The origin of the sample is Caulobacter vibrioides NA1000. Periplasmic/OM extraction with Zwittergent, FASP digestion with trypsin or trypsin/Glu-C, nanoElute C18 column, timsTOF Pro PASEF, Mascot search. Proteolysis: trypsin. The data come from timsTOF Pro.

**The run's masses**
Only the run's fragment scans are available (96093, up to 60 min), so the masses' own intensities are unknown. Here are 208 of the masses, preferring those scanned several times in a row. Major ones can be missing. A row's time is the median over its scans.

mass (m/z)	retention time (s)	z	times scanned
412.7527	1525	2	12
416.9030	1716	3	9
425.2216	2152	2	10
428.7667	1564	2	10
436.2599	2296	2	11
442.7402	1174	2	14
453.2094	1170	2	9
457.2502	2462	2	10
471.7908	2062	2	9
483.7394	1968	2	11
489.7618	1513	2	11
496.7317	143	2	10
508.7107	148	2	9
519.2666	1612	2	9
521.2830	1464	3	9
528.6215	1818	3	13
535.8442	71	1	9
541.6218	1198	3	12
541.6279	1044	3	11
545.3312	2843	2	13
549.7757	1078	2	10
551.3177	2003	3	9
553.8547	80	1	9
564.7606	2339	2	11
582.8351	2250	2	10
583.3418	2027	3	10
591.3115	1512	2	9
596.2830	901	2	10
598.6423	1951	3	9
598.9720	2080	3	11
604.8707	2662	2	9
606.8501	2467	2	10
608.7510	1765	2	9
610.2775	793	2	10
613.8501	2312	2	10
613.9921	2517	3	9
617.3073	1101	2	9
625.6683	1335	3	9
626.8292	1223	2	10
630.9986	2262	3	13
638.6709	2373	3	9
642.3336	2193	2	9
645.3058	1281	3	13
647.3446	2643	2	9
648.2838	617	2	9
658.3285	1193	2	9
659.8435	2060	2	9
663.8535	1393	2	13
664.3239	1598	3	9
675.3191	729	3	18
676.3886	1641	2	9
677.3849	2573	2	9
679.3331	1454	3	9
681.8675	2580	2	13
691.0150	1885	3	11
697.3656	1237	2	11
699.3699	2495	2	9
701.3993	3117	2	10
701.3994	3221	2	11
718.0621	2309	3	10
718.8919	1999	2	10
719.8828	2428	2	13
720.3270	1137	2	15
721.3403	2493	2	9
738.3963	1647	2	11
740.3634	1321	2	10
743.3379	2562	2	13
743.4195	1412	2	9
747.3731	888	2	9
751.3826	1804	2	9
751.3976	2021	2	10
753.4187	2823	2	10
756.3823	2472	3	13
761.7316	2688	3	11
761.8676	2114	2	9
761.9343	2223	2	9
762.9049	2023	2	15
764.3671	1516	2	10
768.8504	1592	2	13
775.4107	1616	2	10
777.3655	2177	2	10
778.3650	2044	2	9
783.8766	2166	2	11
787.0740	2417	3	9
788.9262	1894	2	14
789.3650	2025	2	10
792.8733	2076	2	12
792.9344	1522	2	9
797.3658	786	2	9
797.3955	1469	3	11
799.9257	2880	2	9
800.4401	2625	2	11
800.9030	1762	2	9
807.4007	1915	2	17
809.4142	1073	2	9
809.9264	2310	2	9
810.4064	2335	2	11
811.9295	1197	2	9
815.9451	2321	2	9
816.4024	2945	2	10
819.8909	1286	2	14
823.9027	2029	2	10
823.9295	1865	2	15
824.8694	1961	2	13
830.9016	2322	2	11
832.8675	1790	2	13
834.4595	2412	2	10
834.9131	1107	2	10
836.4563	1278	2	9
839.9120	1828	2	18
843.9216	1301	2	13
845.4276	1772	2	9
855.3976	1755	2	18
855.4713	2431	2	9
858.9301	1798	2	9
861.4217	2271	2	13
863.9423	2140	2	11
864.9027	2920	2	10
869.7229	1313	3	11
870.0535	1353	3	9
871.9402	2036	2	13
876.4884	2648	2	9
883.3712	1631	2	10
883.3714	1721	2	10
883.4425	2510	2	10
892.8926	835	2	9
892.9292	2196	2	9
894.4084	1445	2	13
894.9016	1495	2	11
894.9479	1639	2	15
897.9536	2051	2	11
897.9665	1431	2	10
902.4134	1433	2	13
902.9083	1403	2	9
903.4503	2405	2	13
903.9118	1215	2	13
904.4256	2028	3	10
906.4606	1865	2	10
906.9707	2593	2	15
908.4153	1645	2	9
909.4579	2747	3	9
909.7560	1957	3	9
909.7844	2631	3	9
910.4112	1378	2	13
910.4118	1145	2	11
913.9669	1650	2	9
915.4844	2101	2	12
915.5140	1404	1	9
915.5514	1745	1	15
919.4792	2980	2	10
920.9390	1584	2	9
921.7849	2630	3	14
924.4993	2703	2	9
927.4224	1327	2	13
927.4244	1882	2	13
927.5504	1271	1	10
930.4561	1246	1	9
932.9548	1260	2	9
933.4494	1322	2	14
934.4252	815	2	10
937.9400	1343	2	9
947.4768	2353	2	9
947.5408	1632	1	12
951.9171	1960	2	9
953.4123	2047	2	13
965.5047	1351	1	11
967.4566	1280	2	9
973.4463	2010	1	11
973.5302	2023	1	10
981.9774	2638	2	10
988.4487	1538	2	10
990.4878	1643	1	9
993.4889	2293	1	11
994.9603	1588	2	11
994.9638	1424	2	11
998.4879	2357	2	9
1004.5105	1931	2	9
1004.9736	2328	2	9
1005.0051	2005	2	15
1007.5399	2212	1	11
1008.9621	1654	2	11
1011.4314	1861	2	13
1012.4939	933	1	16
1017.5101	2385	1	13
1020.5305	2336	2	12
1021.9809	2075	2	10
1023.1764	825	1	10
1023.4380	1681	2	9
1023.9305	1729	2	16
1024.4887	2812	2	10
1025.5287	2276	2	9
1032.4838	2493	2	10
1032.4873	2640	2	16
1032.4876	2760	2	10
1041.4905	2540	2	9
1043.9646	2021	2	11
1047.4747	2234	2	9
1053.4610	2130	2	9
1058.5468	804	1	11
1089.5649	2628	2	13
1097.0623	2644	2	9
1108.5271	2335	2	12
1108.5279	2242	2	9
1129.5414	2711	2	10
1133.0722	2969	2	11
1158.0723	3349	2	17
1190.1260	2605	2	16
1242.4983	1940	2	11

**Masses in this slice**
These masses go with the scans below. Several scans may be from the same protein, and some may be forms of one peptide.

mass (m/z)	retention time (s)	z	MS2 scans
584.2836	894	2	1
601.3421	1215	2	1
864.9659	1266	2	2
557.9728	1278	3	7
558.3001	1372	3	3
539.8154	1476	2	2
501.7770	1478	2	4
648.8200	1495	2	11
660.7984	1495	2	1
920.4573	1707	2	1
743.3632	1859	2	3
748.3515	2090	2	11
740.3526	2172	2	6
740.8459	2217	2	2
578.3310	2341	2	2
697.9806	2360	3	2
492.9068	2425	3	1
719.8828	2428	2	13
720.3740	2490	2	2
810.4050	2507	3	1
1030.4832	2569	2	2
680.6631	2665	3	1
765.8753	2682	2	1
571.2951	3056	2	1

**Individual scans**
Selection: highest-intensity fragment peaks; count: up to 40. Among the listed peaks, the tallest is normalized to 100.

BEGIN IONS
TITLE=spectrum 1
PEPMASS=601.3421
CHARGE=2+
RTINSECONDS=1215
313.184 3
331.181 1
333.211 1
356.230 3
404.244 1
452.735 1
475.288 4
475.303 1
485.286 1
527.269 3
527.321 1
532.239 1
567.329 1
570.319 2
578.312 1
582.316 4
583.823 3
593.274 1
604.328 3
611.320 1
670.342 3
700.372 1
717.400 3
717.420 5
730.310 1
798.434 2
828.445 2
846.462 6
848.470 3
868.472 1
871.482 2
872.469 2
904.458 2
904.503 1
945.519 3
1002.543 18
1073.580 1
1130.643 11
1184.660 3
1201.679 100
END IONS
Interpreted peaks: [(333.211, "y3"), (356.230, "b4"), (404.244, "y4"), (475.288, "y5"), (604.328, "y6"), (717.420, "y7"), (798.434, "b8"), (828.445, "y8-H2O"), (846.462, "y8"), (945.519, "y9"), (1002.543, "y10"), (1130.643, "y11"), (1201.679, "precursor")]
Best candidate: AKGVELEAAVSK
Confidence: 0.99

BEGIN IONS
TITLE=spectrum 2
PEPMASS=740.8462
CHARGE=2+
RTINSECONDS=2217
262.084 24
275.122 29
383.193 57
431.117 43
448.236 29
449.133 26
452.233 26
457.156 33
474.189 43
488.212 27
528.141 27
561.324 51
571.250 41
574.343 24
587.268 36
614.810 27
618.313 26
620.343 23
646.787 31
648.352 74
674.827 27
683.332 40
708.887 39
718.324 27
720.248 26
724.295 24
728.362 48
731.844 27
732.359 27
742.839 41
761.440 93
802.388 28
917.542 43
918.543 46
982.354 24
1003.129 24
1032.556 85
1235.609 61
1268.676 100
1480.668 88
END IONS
Interpreted peaks: [(448.236, "y4"), (449.133, "b4"), (561.324, "y5"), (648.352, "y6"), (683.332, "y13^2+"), (720.248, "b7"), (731.844, "precursor-H2O^2+"), (761.440, "y7"), (1032.556, "y10")]
Best candidate: DMN[Deamidated]SDGVISLAETK
Confidence: 0.85

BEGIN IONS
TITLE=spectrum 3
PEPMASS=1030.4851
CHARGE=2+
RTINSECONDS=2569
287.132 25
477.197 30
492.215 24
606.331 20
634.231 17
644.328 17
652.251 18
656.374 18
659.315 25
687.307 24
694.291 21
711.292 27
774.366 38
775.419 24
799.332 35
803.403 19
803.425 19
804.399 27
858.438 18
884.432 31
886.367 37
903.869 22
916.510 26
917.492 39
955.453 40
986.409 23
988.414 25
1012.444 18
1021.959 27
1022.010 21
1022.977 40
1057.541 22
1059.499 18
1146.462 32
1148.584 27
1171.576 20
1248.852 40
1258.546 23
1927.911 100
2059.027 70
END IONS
Interpreted peaks: [(287.132, "b3"), (477.197, "y4"), (687.307, "b7-NH3"), (711.292, "y6"), (803.403, "b8"), (986.409, "y9"), (1021.959, "precursor-NH3^2+"), (1057.541, "b11-NH3"), (1927.911, "b19")]
Best candidate: NATVGFNVIGTTSSYAQDTN
Confidence: 0.75

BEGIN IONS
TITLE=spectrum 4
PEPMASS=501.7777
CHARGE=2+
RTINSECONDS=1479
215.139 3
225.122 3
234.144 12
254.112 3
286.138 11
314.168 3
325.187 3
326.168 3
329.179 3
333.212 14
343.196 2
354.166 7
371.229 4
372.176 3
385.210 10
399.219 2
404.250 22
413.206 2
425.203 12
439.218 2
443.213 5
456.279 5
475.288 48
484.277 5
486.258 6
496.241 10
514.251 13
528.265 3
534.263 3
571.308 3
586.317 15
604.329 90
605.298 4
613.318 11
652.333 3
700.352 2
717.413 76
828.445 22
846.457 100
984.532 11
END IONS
Relative to scan 1, this peptide measures about 199.13 Da lighter. Recurring here: that scan's y3, y4, y5, y6, y7 and y8.
Interpreted peaks: [(234.144, "y2"), (286.138, "b3"), (314.168, "int(LEA)"), (329.179, "int(AAVS)"), (333.212, "y3"), (354.166, "int(ELE-H2O)"), (371.229, "a4"), (372.176, "int(ELE)"), (385.210, "int(LEAA)"), (399.219, "b4"), (404.250, "y4"), (443.213, "int(ELEA)"), (475.288, "y5"), (528.265, "b5"), (586.317, "y6-H2O"), (604.329, "y6"), (652.333, "b7-H2O"), (717.413, "y7"), (828.445, "y8-H2O"), (846.457, "y8")]
Best candidate: GVELEAAVSK
Confidence: 0.99

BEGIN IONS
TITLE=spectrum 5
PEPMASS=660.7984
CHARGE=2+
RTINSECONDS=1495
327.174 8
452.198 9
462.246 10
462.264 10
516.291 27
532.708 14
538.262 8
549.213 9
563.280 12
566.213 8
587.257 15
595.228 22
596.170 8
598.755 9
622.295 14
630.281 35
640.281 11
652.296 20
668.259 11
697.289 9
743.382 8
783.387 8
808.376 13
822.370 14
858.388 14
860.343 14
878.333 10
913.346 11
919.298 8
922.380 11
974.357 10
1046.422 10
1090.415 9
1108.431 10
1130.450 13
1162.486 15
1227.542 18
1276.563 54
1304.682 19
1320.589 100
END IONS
Interpreted peaks: [(462.264, "y4"), (652.296, "precursor-NH3^2+"), (783.387, "y7"), (922.380, "y8"), (974.357, "b9"), (1090.415, "y10-H2O"), (1108.431, "y10"), (1320.589, "precursor")]
Best candidate: LVDADSAYDTVK with an aluminium ion in place of three protons (+23.958 Da); the site is not settled
Confidence: 0.40

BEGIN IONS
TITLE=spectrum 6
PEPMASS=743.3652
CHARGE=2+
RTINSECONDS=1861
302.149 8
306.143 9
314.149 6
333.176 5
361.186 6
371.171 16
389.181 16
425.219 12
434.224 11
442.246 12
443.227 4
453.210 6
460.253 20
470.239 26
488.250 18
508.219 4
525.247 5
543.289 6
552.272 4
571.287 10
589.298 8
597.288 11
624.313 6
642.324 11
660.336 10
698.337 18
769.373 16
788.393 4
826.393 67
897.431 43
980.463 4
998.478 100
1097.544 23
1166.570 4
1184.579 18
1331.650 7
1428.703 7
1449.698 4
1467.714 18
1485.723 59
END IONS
Interpreted peaks: [(302.149, "b3"), (333.176, "y3"), (361.186, "a4"), (371.171, "b4-H2O"), (389.181, "b4"), (434.224, "y4"), (460.253, "a5"), (470.239, "b5-H2O"), (488.250, "b5"), (571.287, "b6-H2O"), (589.298, "b6"), (597.288, "y5"), (642.324, "b7-H2O"), (660.336, "b7"), (698.337, "y6"), (769.373, "y7"), (788.393, "b9"), (826.393, "y8"), (897.431, "y9"), (980.463, "y10-H2O"), (998.478, "y10"), (1097.544, "y11"), (1166.570, "y12-H2O"), (1184.579, "y12"), (1331.650, "y13"), (1428.703, "y14"), (1485.723, "precursor")]
Best candidate: GPFSVTAGATYTDAK
Confidence: 0.99

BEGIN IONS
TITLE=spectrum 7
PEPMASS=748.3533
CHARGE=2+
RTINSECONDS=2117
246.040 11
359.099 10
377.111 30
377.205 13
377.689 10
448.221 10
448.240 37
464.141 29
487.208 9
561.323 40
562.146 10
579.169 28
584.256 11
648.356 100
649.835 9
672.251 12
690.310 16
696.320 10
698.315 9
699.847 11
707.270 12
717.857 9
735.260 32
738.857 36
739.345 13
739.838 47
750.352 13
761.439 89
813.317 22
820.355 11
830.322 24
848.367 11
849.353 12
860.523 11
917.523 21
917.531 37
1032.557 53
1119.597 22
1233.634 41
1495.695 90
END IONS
Compared with scan 2, the neutral mass is about 15.01 Da heavier. The peaks in common include that scan's y4, y5, y6, y7 and y10. Moved by the same mass: that scan's b4 to 464.141, b7 to 735.260.
Interpreted peaks: [(359.099, "b3-H2O"), (377.111, "b3"), (377.205, "y3"), (448.240, "y4"), (464.141, "b4"), (561.323, "y5"), (562.146, "b5-NH3"), (579.169, "b5"), (648.356, "y6"), (707.270, "a7"), (735.260, "b7"), (739.345, "precursor-H2O^2+"), (739.838, "precursor-NH3^2+"), (761.439, "y7"), (917.531, "y9"), (1032.557, "y10"), (1119.597, "y11"), (1233.634, "y12"), (1495.695, "precursor")]
Best candidate: DM[Oxidation]NSDGVISLAETK
Confidence: 0.99

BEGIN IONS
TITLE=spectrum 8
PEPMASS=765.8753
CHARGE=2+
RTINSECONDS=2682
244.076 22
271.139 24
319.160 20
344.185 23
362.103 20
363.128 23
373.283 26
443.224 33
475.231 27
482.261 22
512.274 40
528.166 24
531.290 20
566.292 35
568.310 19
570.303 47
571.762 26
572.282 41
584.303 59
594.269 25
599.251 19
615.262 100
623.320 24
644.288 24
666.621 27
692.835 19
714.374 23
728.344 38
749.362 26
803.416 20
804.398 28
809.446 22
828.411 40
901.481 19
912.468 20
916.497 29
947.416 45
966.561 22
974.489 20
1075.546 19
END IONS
Interpreted peaks: [(443.224, "b5"), (572.282, "b6-H2O"), (615.262, "y6"), (728.344, "y7"), (803.416, "b8"), (916.497, "b9")]
Best candidate: NATVGFNVIGTTSSY
Confidence: 0.60

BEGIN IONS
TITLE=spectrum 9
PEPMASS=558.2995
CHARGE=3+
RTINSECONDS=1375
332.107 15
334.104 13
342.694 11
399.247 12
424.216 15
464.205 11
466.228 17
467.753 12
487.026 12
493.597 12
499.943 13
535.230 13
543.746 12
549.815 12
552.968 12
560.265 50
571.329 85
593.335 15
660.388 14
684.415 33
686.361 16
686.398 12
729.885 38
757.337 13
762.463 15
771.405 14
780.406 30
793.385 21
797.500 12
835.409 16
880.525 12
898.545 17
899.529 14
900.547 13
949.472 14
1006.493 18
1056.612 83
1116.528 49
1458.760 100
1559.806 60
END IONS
Interpreted peaks: [(332.107, "int(DQ[Deamidated]S)"), (399.247, "y7^2+"), (571.329, "y5"), (593.335, "y11^2+"), (684.415, "y6"), (686.361, "y13^2+"), (729.885, "y14^2+"), (757.337, "b8-H2O"), (771.405, "y15-H2O^2+"), (780.406, "y15^2+"), (797.500, "y7"), (880.525, "y8-H2O"), (898.545, "y8"), (1056.612, "y10"), (1458.760, "y14"), (1559.806, "y15")]
Best candidate: ITSADQ[Deamidated]SATLIGNKPR
Confidence: 0.98

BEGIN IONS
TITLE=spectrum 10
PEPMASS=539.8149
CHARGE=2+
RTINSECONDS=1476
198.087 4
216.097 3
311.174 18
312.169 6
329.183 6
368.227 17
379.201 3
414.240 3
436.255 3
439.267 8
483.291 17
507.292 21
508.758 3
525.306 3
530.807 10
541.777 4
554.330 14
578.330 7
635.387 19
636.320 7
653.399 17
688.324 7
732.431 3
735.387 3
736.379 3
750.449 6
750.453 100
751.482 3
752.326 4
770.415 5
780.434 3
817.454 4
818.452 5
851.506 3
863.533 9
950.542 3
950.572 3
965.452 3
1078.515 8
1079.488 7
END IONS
Interpreted peaks: [(198.087, "b2-H2O"), (216.097, "b2"), (311.174, "b3-H2O"), (329.183, "b3"), (368.227, "y4-H2O"), (436.255, "int(PVAPA)"), (483.291, "y5"), (507.292, "b5-H2O"), (525.306, "b5"), (530.807, "precursor-H2O^2+"), (554.330, "y6"), (578.330, "b6-H2O"), (653.399, "y7"), (750.449, "y8"), (817.454, "b9-H2O"), (818.452, "b9-NH3"), (863.533, "y9"), (950.572, "y10")]
Best candidate: QSIPVAPAAKP
Confidence: 0.99

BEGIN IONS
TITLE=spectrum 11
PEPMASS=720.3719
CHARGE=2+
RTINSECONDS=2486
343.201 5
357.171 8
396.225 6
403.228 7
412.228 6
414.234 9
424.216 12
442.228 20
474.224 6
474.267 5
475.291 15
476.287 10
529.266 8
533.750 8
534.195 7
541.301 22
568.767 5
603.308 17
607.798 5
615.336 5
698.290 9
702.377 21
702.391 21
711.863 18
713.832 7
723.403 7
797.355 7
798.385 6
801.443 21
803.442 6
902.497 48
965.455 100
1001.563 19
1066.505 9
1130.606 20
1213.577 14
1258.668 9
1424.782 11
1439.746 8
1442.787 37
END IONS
Interpreted peaks: [(474.224, "y9-H2O^2+"), (475.291, "b4"), (533.750, "y10^2+"), (698.290, "y6"), (711.863, "precursor-NH3^2+"), (797.355, "y7"), (965.455, "y9"), (1066.505, "y10"), (1213.577, "y11"), (1439.746, "precursor")]
Best candidate: LLFTPAVDYN[Deamidated]TGK
Confidence: 0.65

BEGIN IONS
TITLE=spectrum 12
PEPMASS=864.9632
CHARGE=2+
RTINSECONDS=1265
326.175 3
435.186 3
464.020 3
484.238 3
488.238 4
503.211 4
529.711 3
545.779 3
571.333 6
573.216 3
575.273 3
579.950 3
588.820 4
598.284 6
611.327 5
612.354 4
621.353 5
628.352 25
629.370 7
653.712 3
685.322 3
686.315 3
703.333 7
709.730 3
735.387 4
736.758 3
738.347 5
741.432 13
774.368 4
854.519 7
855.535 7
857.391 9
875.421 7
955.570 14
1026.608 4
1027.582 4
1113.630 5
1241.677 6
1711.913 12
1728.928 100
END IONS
Interpreted peaks: [(488.238, "b5"), (571.333, "y4"), (598.284, "b6-H2O"), (611.327, "y5-NH3"), (612.354, "y11-H2O^2+"), (621.353, "y11^2+"), (628.352, "y5"), (685.322, "b7-H2O"), (703.333, "b7"), (741.432, "y6"), (774.368, "b8"), (854.519, "y7"), (857.391, "b9-H2O"), (875.421, "b9"), (955.570, "y8"), (1026.608, "y9"), (1113.630, "y10"), (1241.677, "y11"), (1728.928, "precursor")]
Best candidate: ITSADQSATLIGNK[Carbamidomethyl]PR
Confidence: 0.70

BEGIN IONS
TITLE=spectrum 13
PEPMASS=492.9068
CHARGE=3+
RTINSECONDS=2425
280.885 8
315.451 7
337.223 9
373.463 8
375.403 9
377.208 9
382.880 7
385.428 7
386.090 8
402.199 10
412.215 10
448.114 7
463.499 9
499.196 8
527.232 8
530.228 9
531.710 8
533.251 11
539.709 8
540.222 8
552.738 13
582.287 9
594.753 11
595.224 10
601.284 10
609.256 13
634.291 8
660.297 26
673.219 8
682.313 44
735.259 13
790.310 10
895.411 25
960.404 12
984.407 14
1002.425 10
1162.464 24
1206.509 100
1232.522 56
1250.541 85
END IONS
Interpreted peaks: [(402.199, "y4-NH3"), (582.287, "y5"), (682.313, "y12^2+"), (735.259, "y6"), (895.411, "b8"), (984.407, "y9-H2O"), (1002.425, "y9"), (1232.522, "y11-H2O"), (1250.541, "y11")]
Best candidate: LLFTPAVDYNTGK with a calcium ion in place of two protons (+37.947 Da); the site is not settled
Confidence: 0.40

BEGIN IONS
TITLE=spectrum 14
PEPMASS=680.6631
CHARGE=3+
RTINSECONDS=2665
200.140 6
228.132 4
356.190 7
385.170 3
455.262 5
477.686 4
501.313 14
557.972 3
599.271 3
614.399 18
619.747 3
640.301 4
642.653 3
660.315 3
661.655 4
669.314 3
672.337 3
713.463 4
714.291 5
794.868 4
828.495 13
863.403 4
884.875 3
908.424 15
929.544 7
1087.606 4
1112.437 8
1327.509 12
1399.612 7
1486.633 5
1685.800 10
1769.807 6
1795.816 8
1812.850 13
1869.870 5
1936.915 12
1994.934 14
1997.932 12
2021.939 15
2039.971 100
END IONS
Interpreted peaks: [(200.140, "a2"), (228.132, "b2"), (356.190, "b3"), (455.262, "b4"), (501.313, "y4"), (614.399, "y5"), (713.463, "y6"), (828.495, "y7"), (929.544, "y8"), (1087.606, "y10"), (1327.509, "b13"), (1399.612, "y13"), (1486.633, "y14"), (1795.816, "y17-NH3"), (1812.850, "y17"), (2039.971, "precursor")]
Best candidate: NIQVVSGSDGTTDVLNIVR and an iron(III) ion in place of three protons (+52.911 Da), position not fixed by the fragments
Confidence: 0.90

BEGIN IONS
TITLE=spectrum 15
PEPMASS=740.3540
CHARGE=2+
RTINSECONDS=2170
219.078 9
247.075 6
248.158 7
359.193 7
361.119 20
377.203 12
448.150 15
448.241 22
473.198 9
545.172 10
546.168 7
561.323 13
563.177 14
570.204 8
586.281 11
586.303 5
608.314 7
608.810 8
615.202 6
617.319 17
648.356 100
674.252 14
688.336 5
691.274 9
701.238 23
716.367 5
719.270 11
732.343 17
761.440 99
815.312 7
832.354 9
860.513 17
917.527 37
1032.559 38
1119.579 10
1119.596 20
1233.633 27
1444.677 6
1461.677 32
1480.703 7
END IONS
Relative to scan 2, this peptide measures about 0.98 Da lighter. Recurring here: scan 2's y4, y5, y6, y7 and y10. Moved by the same mass: that scan's b4 to 448.150, b7 to 719.270.
Interpreted peaks: [(219.078, "a2"), (247.075, "b2"), (248.158, "y2"), (359.193, "y3-H2O"), (361.119, "b3"), (377.203, "y3"), (448.150, "b4"), (448.241, "y4"), (545.172, "b5-H2O"), (561.323, "y5"), (563.177, "b5"), (608.314, "y12-H2O^2+"), (608.810, "y12-NH3^2+"), (617.319, "y12^2+"), (648.356, "y6"), (691.274, "a7"), (719.270, "b7"), (761.440, "y7"), (832.354, "b8"), (860.513, "y8"), (917.527, "y9"), (1032.559, "y10"), (1119.596, "y11"), (1233.633, "y12")]
Best candidate: DMNSDGVISLAETK
Confidence: 0.99

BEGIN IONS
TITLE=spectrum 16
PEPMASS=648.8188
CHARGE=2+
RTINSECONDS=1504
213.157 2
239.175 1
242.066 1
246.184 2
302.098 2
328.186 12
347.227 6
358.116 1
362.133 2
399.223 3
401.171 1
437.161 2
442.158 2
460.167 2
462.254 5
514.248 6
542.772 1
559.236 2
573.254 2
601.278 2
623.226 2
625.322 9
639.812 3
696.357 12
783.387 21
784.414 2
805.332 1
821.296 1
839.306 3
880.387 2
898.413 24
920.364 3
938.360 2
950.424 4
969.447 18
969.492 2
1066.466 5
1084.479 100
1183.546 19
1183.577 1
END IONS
Interpreted peaks: [(213.157, "b2"), (246.184, "y2"), (302.098, "int(DAD)"), (328.186, "b3"), (347.227, "y3"), (399.223, "b4"), (462.254, "y4"), (514.248, "b5"), (601.278, "b6"), (625.322, "y5"), (639.812, "precursor-H2O^2+"), (696.357, "y6"), (783.387, "y7"), (880.387, "y8-H2O"), (898.413, "y8"), (950.424, "b9"), (969.447, "y9"), (1066.466, "y10-H2O"), (1084.479, "y10"), (1183.546, "y11")]
Best candidate: LVDADSAYDTVK
Confidence: 0.99

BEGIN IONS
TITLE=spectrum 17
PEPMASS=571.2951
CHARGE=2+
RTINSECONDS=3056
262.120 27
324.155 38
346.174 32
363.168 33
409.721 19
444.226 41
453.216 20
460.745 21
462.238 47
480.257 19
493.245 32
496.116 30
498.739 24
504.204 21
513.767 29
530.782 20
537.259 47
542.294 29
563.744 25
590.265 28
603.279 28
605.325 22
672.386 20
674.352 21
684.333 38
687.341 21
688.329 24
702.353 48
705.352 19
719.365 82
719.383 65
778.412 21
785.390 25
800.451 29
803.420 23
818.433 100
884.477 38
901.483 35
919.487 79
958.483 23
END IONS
Interpreted peaks: [(324.155, "y3"), (537.259, "y5"), (605.325, "b6"), (684.333, "y6"), (702.353, "b7-NH3"), (719.365, "b7"), (785.390, "y7"), (818.433, "b8"), (901.483, "b9-H2O"), (919.487, "b9"), (958.483, "b10-H2O")]
Best candidate: ISGVTFNVTGF
Confidence: 0.99

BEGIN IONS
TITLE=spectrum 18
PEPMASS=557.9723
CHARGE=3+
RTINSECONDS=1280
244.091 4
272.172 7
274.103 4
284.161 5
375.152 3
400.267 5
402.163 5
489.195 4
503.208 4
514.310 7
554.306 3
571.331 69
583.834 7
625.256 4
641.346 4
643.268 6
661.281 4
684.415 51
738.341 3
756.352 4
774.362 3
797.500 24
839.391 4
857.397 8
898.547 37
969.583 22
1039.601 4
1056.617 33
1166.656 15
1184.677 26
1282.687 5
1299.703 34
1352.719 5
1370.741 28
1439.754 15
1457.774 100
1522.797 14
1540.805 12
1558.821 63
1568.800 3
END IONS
Against scan 9, this peptide measures about 0.98 Da lighter. Recurring here: scan 9's y5, y6, y7, y8 and y10. Shifted by that mass: scan 9's y14 to 1457.774, y15 to 1558.821.
Interpreted peaks: [(244.091, "int(DQ)"), (272.172, "y2"), (274.103, "int(SAD)"), (284.161, "b3-H2O"), (375.152, "int(TSAD)"), (400.267, "y3"), (402.163, "int(SADQ)"), (514.310, "y4"), (554.306, "y5-NH3"), (571.331, "y5"), (583.834, "y11-H2O^2+"), (641.346, "y12-H2O^2+"), (684.415, "y6"), (756.352, "b8-H2O"), (774.362, "b8"), (797.500, "y7"), (857.397, "b9-H2O"), (898.547, "y8"), (969.583, "y9"), (1056.617, "y10"), (1166.656, "y11-H2O"), (1184.677, "y11"), (1282.687, "y12-NH3"), (1299.703, "y12"), (1352.719, "y13-H2O"), (1370.741, "y13"), (1439.754, "y14-H2O"), (1457.774, "y14"), (1540.805, "y15-H2O"), (1558.821, "y15")]
Best candidate: ITSADQSATLIGNKPR
Confidence: 0.99

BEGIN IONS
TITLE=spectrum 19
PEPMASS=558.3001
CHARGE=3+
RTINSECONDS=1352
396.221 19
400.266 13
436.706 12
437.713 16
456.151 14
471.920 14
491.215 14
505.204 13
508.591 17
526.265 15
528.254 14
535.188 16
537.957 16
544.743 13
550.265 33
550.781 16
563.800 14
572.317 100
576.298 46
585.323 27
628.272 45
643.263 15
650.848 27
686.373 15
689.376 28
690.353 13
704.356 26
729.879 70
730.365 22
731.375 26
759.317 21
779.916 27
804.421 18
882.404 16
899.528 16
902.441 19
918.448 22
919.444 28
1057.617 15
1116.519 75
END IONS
Compared with scan 18, this peptide measures about 0.98 Da heavier. Shared peaks include scan 18's y3. Shifted by that mass: that scan's y5 to 572.317, y8 to 899.528, y10 to 1057.617.
Interpreted peaks: [(400.266, "y3"), (572.317, "y5"), (650.848, "y12^2+"), (686.373, "y13^2+"), (729.879, "y14^2+"), (899.528, "y8"), (1057.617, "y10")]
Best candidate: ITSADQSATLIGN[Deamidated]KPR
Confidence: 0.90

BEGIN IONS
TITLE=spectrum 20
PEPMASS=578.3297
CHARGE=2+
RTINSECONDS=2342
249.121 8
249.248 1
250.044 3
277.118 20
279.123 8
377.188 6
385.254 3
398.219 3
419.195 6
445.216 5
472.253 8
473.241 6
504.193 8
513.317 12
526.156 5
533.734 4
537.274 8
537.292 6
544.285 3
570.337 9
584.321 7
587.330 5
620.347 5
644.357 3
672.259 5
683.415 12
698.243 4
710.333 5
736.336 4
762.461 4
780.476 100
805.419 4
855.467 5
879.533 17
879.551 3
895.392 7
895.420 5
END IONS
Interpreted peaks: [(249.121, "a2"), (277.118, "b2"), (385.254, "y3"), (473.241, "b4"), (513.317, "y4"), (570.337, "y5"), (683.415, "y6"), (780.476, "y7"), (879.533, "y8")]
Best candidate: FEVPIGQPIR
Confidence: 0.99

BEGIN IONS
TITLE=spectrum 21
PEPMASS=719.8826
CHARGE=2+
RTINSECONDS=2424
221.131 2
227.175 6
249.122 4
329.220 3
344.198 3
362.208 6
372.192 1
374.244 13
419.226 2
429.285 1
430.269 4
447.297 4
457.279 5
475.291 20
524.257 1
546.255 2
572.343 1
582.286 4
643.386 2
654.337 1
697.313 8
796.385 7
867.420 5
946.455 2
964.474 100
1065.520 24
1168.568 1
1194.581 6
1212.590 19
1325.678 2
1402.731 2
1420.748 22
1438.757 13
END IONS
Interpreted peaks: [(227.175, "b2"), (249.122, "int(FT)"), (344.198, "int(LFT-H2O)"), (362.208, "int(LFT)"), (374.244, "b3"), (419.226, "y4"), (447.297, "a4"), (457.279, "b4-H2O"), (475.291, "b4"), (524.257, "y10-H2O^2+"), (546.255, "int(PAVDY)"), (572.343, "b5"), (582.286, "y5"), (643.386, "b6"), (654.337, "y12-H2O^2+"), (697.313, "y6"), (796.385, "y7"), (867.420, "y8"), (946.455, "y9-H2O"), (964.474, "y9"), (1065.520, "y10"), (1194.581, "y11-H2O"), (1212.590, "y11"), (1325.678, "y12"), (1438.757, "precursor")]
Best candidate: LLFTPAVDYNTGK
Confidence: 0.99

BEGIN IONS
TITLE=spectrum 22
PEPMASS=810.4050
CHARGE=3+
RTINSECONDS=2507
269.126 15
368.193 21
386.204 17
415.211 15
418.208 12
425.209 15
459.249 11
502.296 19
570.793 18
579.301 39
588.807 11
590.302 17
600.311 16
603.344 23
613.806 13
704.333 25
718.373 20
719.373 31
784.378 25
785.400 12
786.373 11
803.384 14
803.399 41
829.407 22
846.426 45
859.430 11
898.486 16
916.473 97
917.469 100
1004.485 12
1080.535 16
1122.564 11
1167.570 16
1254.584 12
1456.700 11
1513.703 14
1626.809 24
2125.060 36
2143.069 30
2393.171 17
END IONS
Interpreted peaks: [(269.126, "b3-H2O"), (368.193, "b4-H2O"), (386.204, "b4"), (415.211, "y7-NH3^2+"), (418.208, "int(VGFN)"), (425.209, "b5-H2O"), (502.296, "y4"), (590.302, "b6"), (603.344, "y5"), (704.333, "b7"), (718.373, "y6"), (785.400, "b8-H2O"), (786.373, "b8-NH3"), (803.399, "b8"), (829.407, "y7-NH3"), (846.426, "y7"), (898.486, "b9-H2O"), (916.473, "b9"), (917.469, "y8"), (1080.535, "y9"), (1122.564, "y21^2+"), (1167.570, "y10"), (1254.584, "y11"), (1456.700, "y13"), (1513.703, "y14"), (1626.809, "y15"), (2125.060, "y20-H2O"), (2143.069, "y20")]
Best candidate: NATVGFNVIGTTSSYAQDTNQLK
Confidence: 0.99

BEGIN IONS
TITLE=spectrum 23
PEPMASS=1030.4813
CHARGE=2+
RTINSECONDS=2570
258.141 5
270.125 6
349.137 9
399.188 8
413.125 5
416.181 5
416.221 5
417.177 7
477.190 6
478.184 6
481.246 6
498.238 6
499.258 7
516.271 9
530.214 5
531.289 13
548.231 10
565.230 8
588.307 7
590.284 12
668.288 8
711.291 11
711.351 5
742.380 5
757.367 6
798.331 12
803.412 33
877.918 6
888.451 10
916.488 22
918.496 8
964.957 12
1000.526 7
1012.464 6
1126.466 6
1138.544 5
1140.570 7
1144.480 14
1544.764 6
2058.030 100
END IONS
Relative to scan 22, this peptide measures about 369.25 Da lighter. Recurring here: scan 22's b8 and b9. Shifted by that mass: that scan's y6 to 349.137 (y3 here), y7 to 477.190 (y4 here), y8 to 548.231 (y5 here), y9 to 711.291 (y6 here), y10 to 798.331 (y7 here).
Interpreted peaks: [(349.137, "y3"), (416.181, "int(AQDT)"), (477.190, "y4"), (530.214, "y5-H2O"), (548.231, "y5"), (590.284, "b6"), (711.291, "y6"), (798.331, "y7"), (803.412, "b8"), (916.488, "b9"), (1126.466, "y11-H2O"), (1144.480, "y11")]
Best candidate: NATVGFNVIGTTSSYAQDTN
Confidence: 0.90

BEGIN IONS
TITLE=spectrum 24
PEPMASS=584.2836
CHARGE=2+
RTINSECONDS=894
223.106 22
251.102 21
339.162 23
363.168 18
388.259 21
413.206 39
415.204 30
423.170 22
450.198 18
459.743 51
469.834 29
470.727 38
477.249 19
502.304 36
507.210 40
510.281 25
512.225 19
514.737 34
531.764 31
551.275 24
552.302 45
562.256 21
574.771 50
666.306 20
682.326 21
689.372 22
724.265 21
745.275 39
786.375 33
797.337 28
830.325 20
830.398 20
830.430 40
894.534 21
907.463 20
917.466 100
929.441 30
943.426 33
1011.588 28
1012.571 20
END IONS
Interpreted peaks: [(223.106, "a2"), (251.102, "b2"), (363.168, "int(YAQ)"), (388.259, "y3"), (415.204, "y7-NH3^2+"), (450.198, "b4"), (502.304, "y4"), (531.764, "y9-H2O^2+"), (917.466, "y8")]
Best candidate: SYAQDTNQLK
Confidence: 0.45

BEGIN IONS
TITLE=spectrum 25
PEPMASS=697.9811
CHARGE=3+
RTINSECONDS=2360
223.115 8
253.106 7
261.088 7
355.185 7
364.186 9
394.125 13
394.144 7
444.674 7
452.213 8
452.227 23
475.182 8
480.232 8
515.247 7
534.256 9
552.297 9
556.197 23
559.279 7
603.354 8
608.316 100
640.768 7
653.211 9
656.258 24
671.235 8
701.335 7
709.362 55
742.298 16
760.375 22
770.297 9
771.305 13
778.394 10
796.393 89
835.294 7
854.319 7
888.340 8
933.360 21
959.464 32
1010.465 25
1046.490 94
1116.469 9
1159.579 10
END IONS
Interpreted peaks: [(355.185, "y6^2+"), (364.186, "int(YLS)"), (394.125, "int(DYD)"), (452.227, "y3"), (475.182, "b4-H2O"), (480.232, "y8^2+"), (608.316, "y5"), (656.258, "b5"), (709.362, "y6"), (770.297, "b6"), (778.394, "y7-H2O"), (796.393, "y7"), (933.360, "b7"), (959.464, "y8"), (1046.490, "y9"), (1159.579, "y10")]
Best candidate: VDYDYNYLSYSTGVNYR
Confidence: 0.99

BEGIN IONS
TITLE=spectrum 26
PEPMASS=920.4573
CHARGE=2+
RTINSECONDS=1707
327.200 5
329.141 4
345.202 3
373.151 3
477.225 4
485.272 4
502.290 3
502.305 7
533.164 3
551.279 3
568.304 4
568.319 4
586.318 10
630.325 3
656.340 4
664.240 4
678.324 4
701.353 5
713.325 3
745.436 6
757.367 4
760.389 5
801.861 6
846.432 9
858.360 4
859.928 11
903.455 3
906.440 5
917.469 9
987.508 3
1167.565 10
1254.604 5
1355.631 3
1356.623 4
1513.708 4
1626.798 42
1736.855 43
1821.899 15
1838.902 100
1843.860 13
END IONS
Relative to scan 22, this peptide measures about 589.29 Da lighter. Recurring here: scan 22's y4, y7, y8, y10, y11, y14 and y15.
Interpreted peaks: [(327.200, "b3"), (485.272, "b5"), (502.305, "y4"), (568.304, "b6-H2O"), (586.318, "b6"), (678.324, "y12^2+"), (701.353, "y6-NH3"), (757.367, "y14^2+"), (760.389, "b8"), (846.432, "y7"), (917.469, "y8"), (1167.565, "y10"), (1254.604, "y11"), (1355.631, "y12"), (1356.623, "y12 13C"), (1513.708, "y14"), (1626.798, "y15")]
Best candidate: NVIGTTSSYAQDTNQLK
Confidence: 0.99

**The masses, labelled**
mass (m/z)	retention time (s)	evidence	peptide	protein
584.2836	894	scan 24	SYAQDTNQLK (only a guess)	TonB-dependent receptor (A0A0H3CB68), if the peptide is right
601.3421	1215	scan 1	AKGVELEAAVSK	TonB-dependent receptor (A0A0H3CB68)
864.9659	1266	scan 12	ITSADQSATLIGNK[Carbamidomethyl]PR (uncertain)	TonB-dependent receptor (A0A0H3CB68), if the peptide is right
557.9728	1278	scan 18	ITSADQSATLIGNKPR	TonB-dependent receptor (A0A0H3CB68)
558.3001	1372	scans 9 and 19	ITSADQ[Deamidated]SATLIGNKPR	TonB-dependent receptor (A0A0H3CB68)
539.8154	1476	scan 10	QSIPVAPAAKP	DUF2155 domain-containing protein (A0A0H3C7V3)
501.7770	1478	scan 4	GVELEAAVSK	TonB-dependent receptor (A0A0H3CB68)
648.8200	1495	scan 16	LVDADSAYDTVK	TonB-dependent receptor (A0A0H3CB68)
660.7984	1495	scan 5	LVDADSAYDTVK with an aluminium ion in place of three protons (+23.958 Da) (unlocalised) (only a guess)	TonB-dependent receptor (A0A0H3CB68), if the peptide is right
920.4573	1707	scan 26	NVIGTTSSYAQDTNQLK	TonB-dependent receptor (A0A0H3CB68)
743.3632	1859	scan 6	GPFSVTAGATYTDAK	TonB-dependent receptor (A0A0H3CB68)
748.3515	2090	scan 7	DM[Oxidation]NSDGVISLAETK	TonB-dependent receptor (A0A0H3CB68)
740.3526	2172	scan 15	DMNSDGVISLAETK	TonB-dependent receptor (A0A0H3CB68)
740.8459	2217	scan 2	DMN[Deamidated]SDGVISLAETK	TonB-dependent receptor (A0A0H3CB68)
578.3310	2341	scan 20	FEVPIGQPIR	DUF2155 domain-containing protein (A0A0H3C7V3)
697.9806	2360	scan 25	VDYDYNYLSYSTGVNYR	TonB-dependent receptor (A0A0H3CB68)
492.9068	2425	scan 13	LLFTPAVDYNTGK plus a calcium ion in place of two protons (+37.947 Da), site not determined (only a guess)	TonB-dependent receptor (A0A0H3CB68), if the peptide is right
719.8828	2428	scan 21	LLFTPAVDYNTGK	TonB-dependent receptor (A0A0H3CB68)
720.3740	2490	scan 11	LLFTPAVDYN[Deamidated]TGK (uncertain)	TonB-dependent receptor (A0A0H3CB68), if the peptide is right
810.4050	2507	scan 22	NATVGFNVIGTTSSYAQDTNQLK	TonB-dependent receptor (A0A0H3CB68)
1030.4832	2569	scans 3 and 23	NATVGFNVIGTTSSYAQDTN	TonB-dependent receptor (A0A0H3CB68)
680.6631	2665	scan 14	NIQVVSGSDGTTDVLNIVR with an iron(III) ion in place of three protons (+52.911 Da) (unlocalised)	TonB-dependent receptor (A0A0H3CB68)
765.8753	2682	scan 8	NATVGFNVIGTTSSY (uncertain)	TonB-dependent receptor (A0A0H3CB68), if the peptide is right
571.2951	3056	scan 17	ISGVTFNVTGF	TonB-dependent receptor (A0A0H3CB68)

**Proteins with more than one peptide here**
- Scans 1, 2, 4, 6, 7, 9, 14, 15, 16, 17, 18, 19, 21, 22, 23, 25 and 26: 13 peptides of TonB-dependent receptor (CCNA_03248, A0A0H3CB68). These scans cover residues 553-566, 578-594, 616-640, 650-660, 668-686, 690-732 and 749-771 of its 837 residues. Scans 3, 5, 8, 11, 12, 13 and 24 may belong here too.
- Scans 10 and 20: 2 peptides of DUF2155 domain-containing protein (CCNA_01963, A0A0H3C7V3). These scans cover residues 117-126 and 202-212 of its 212 residues.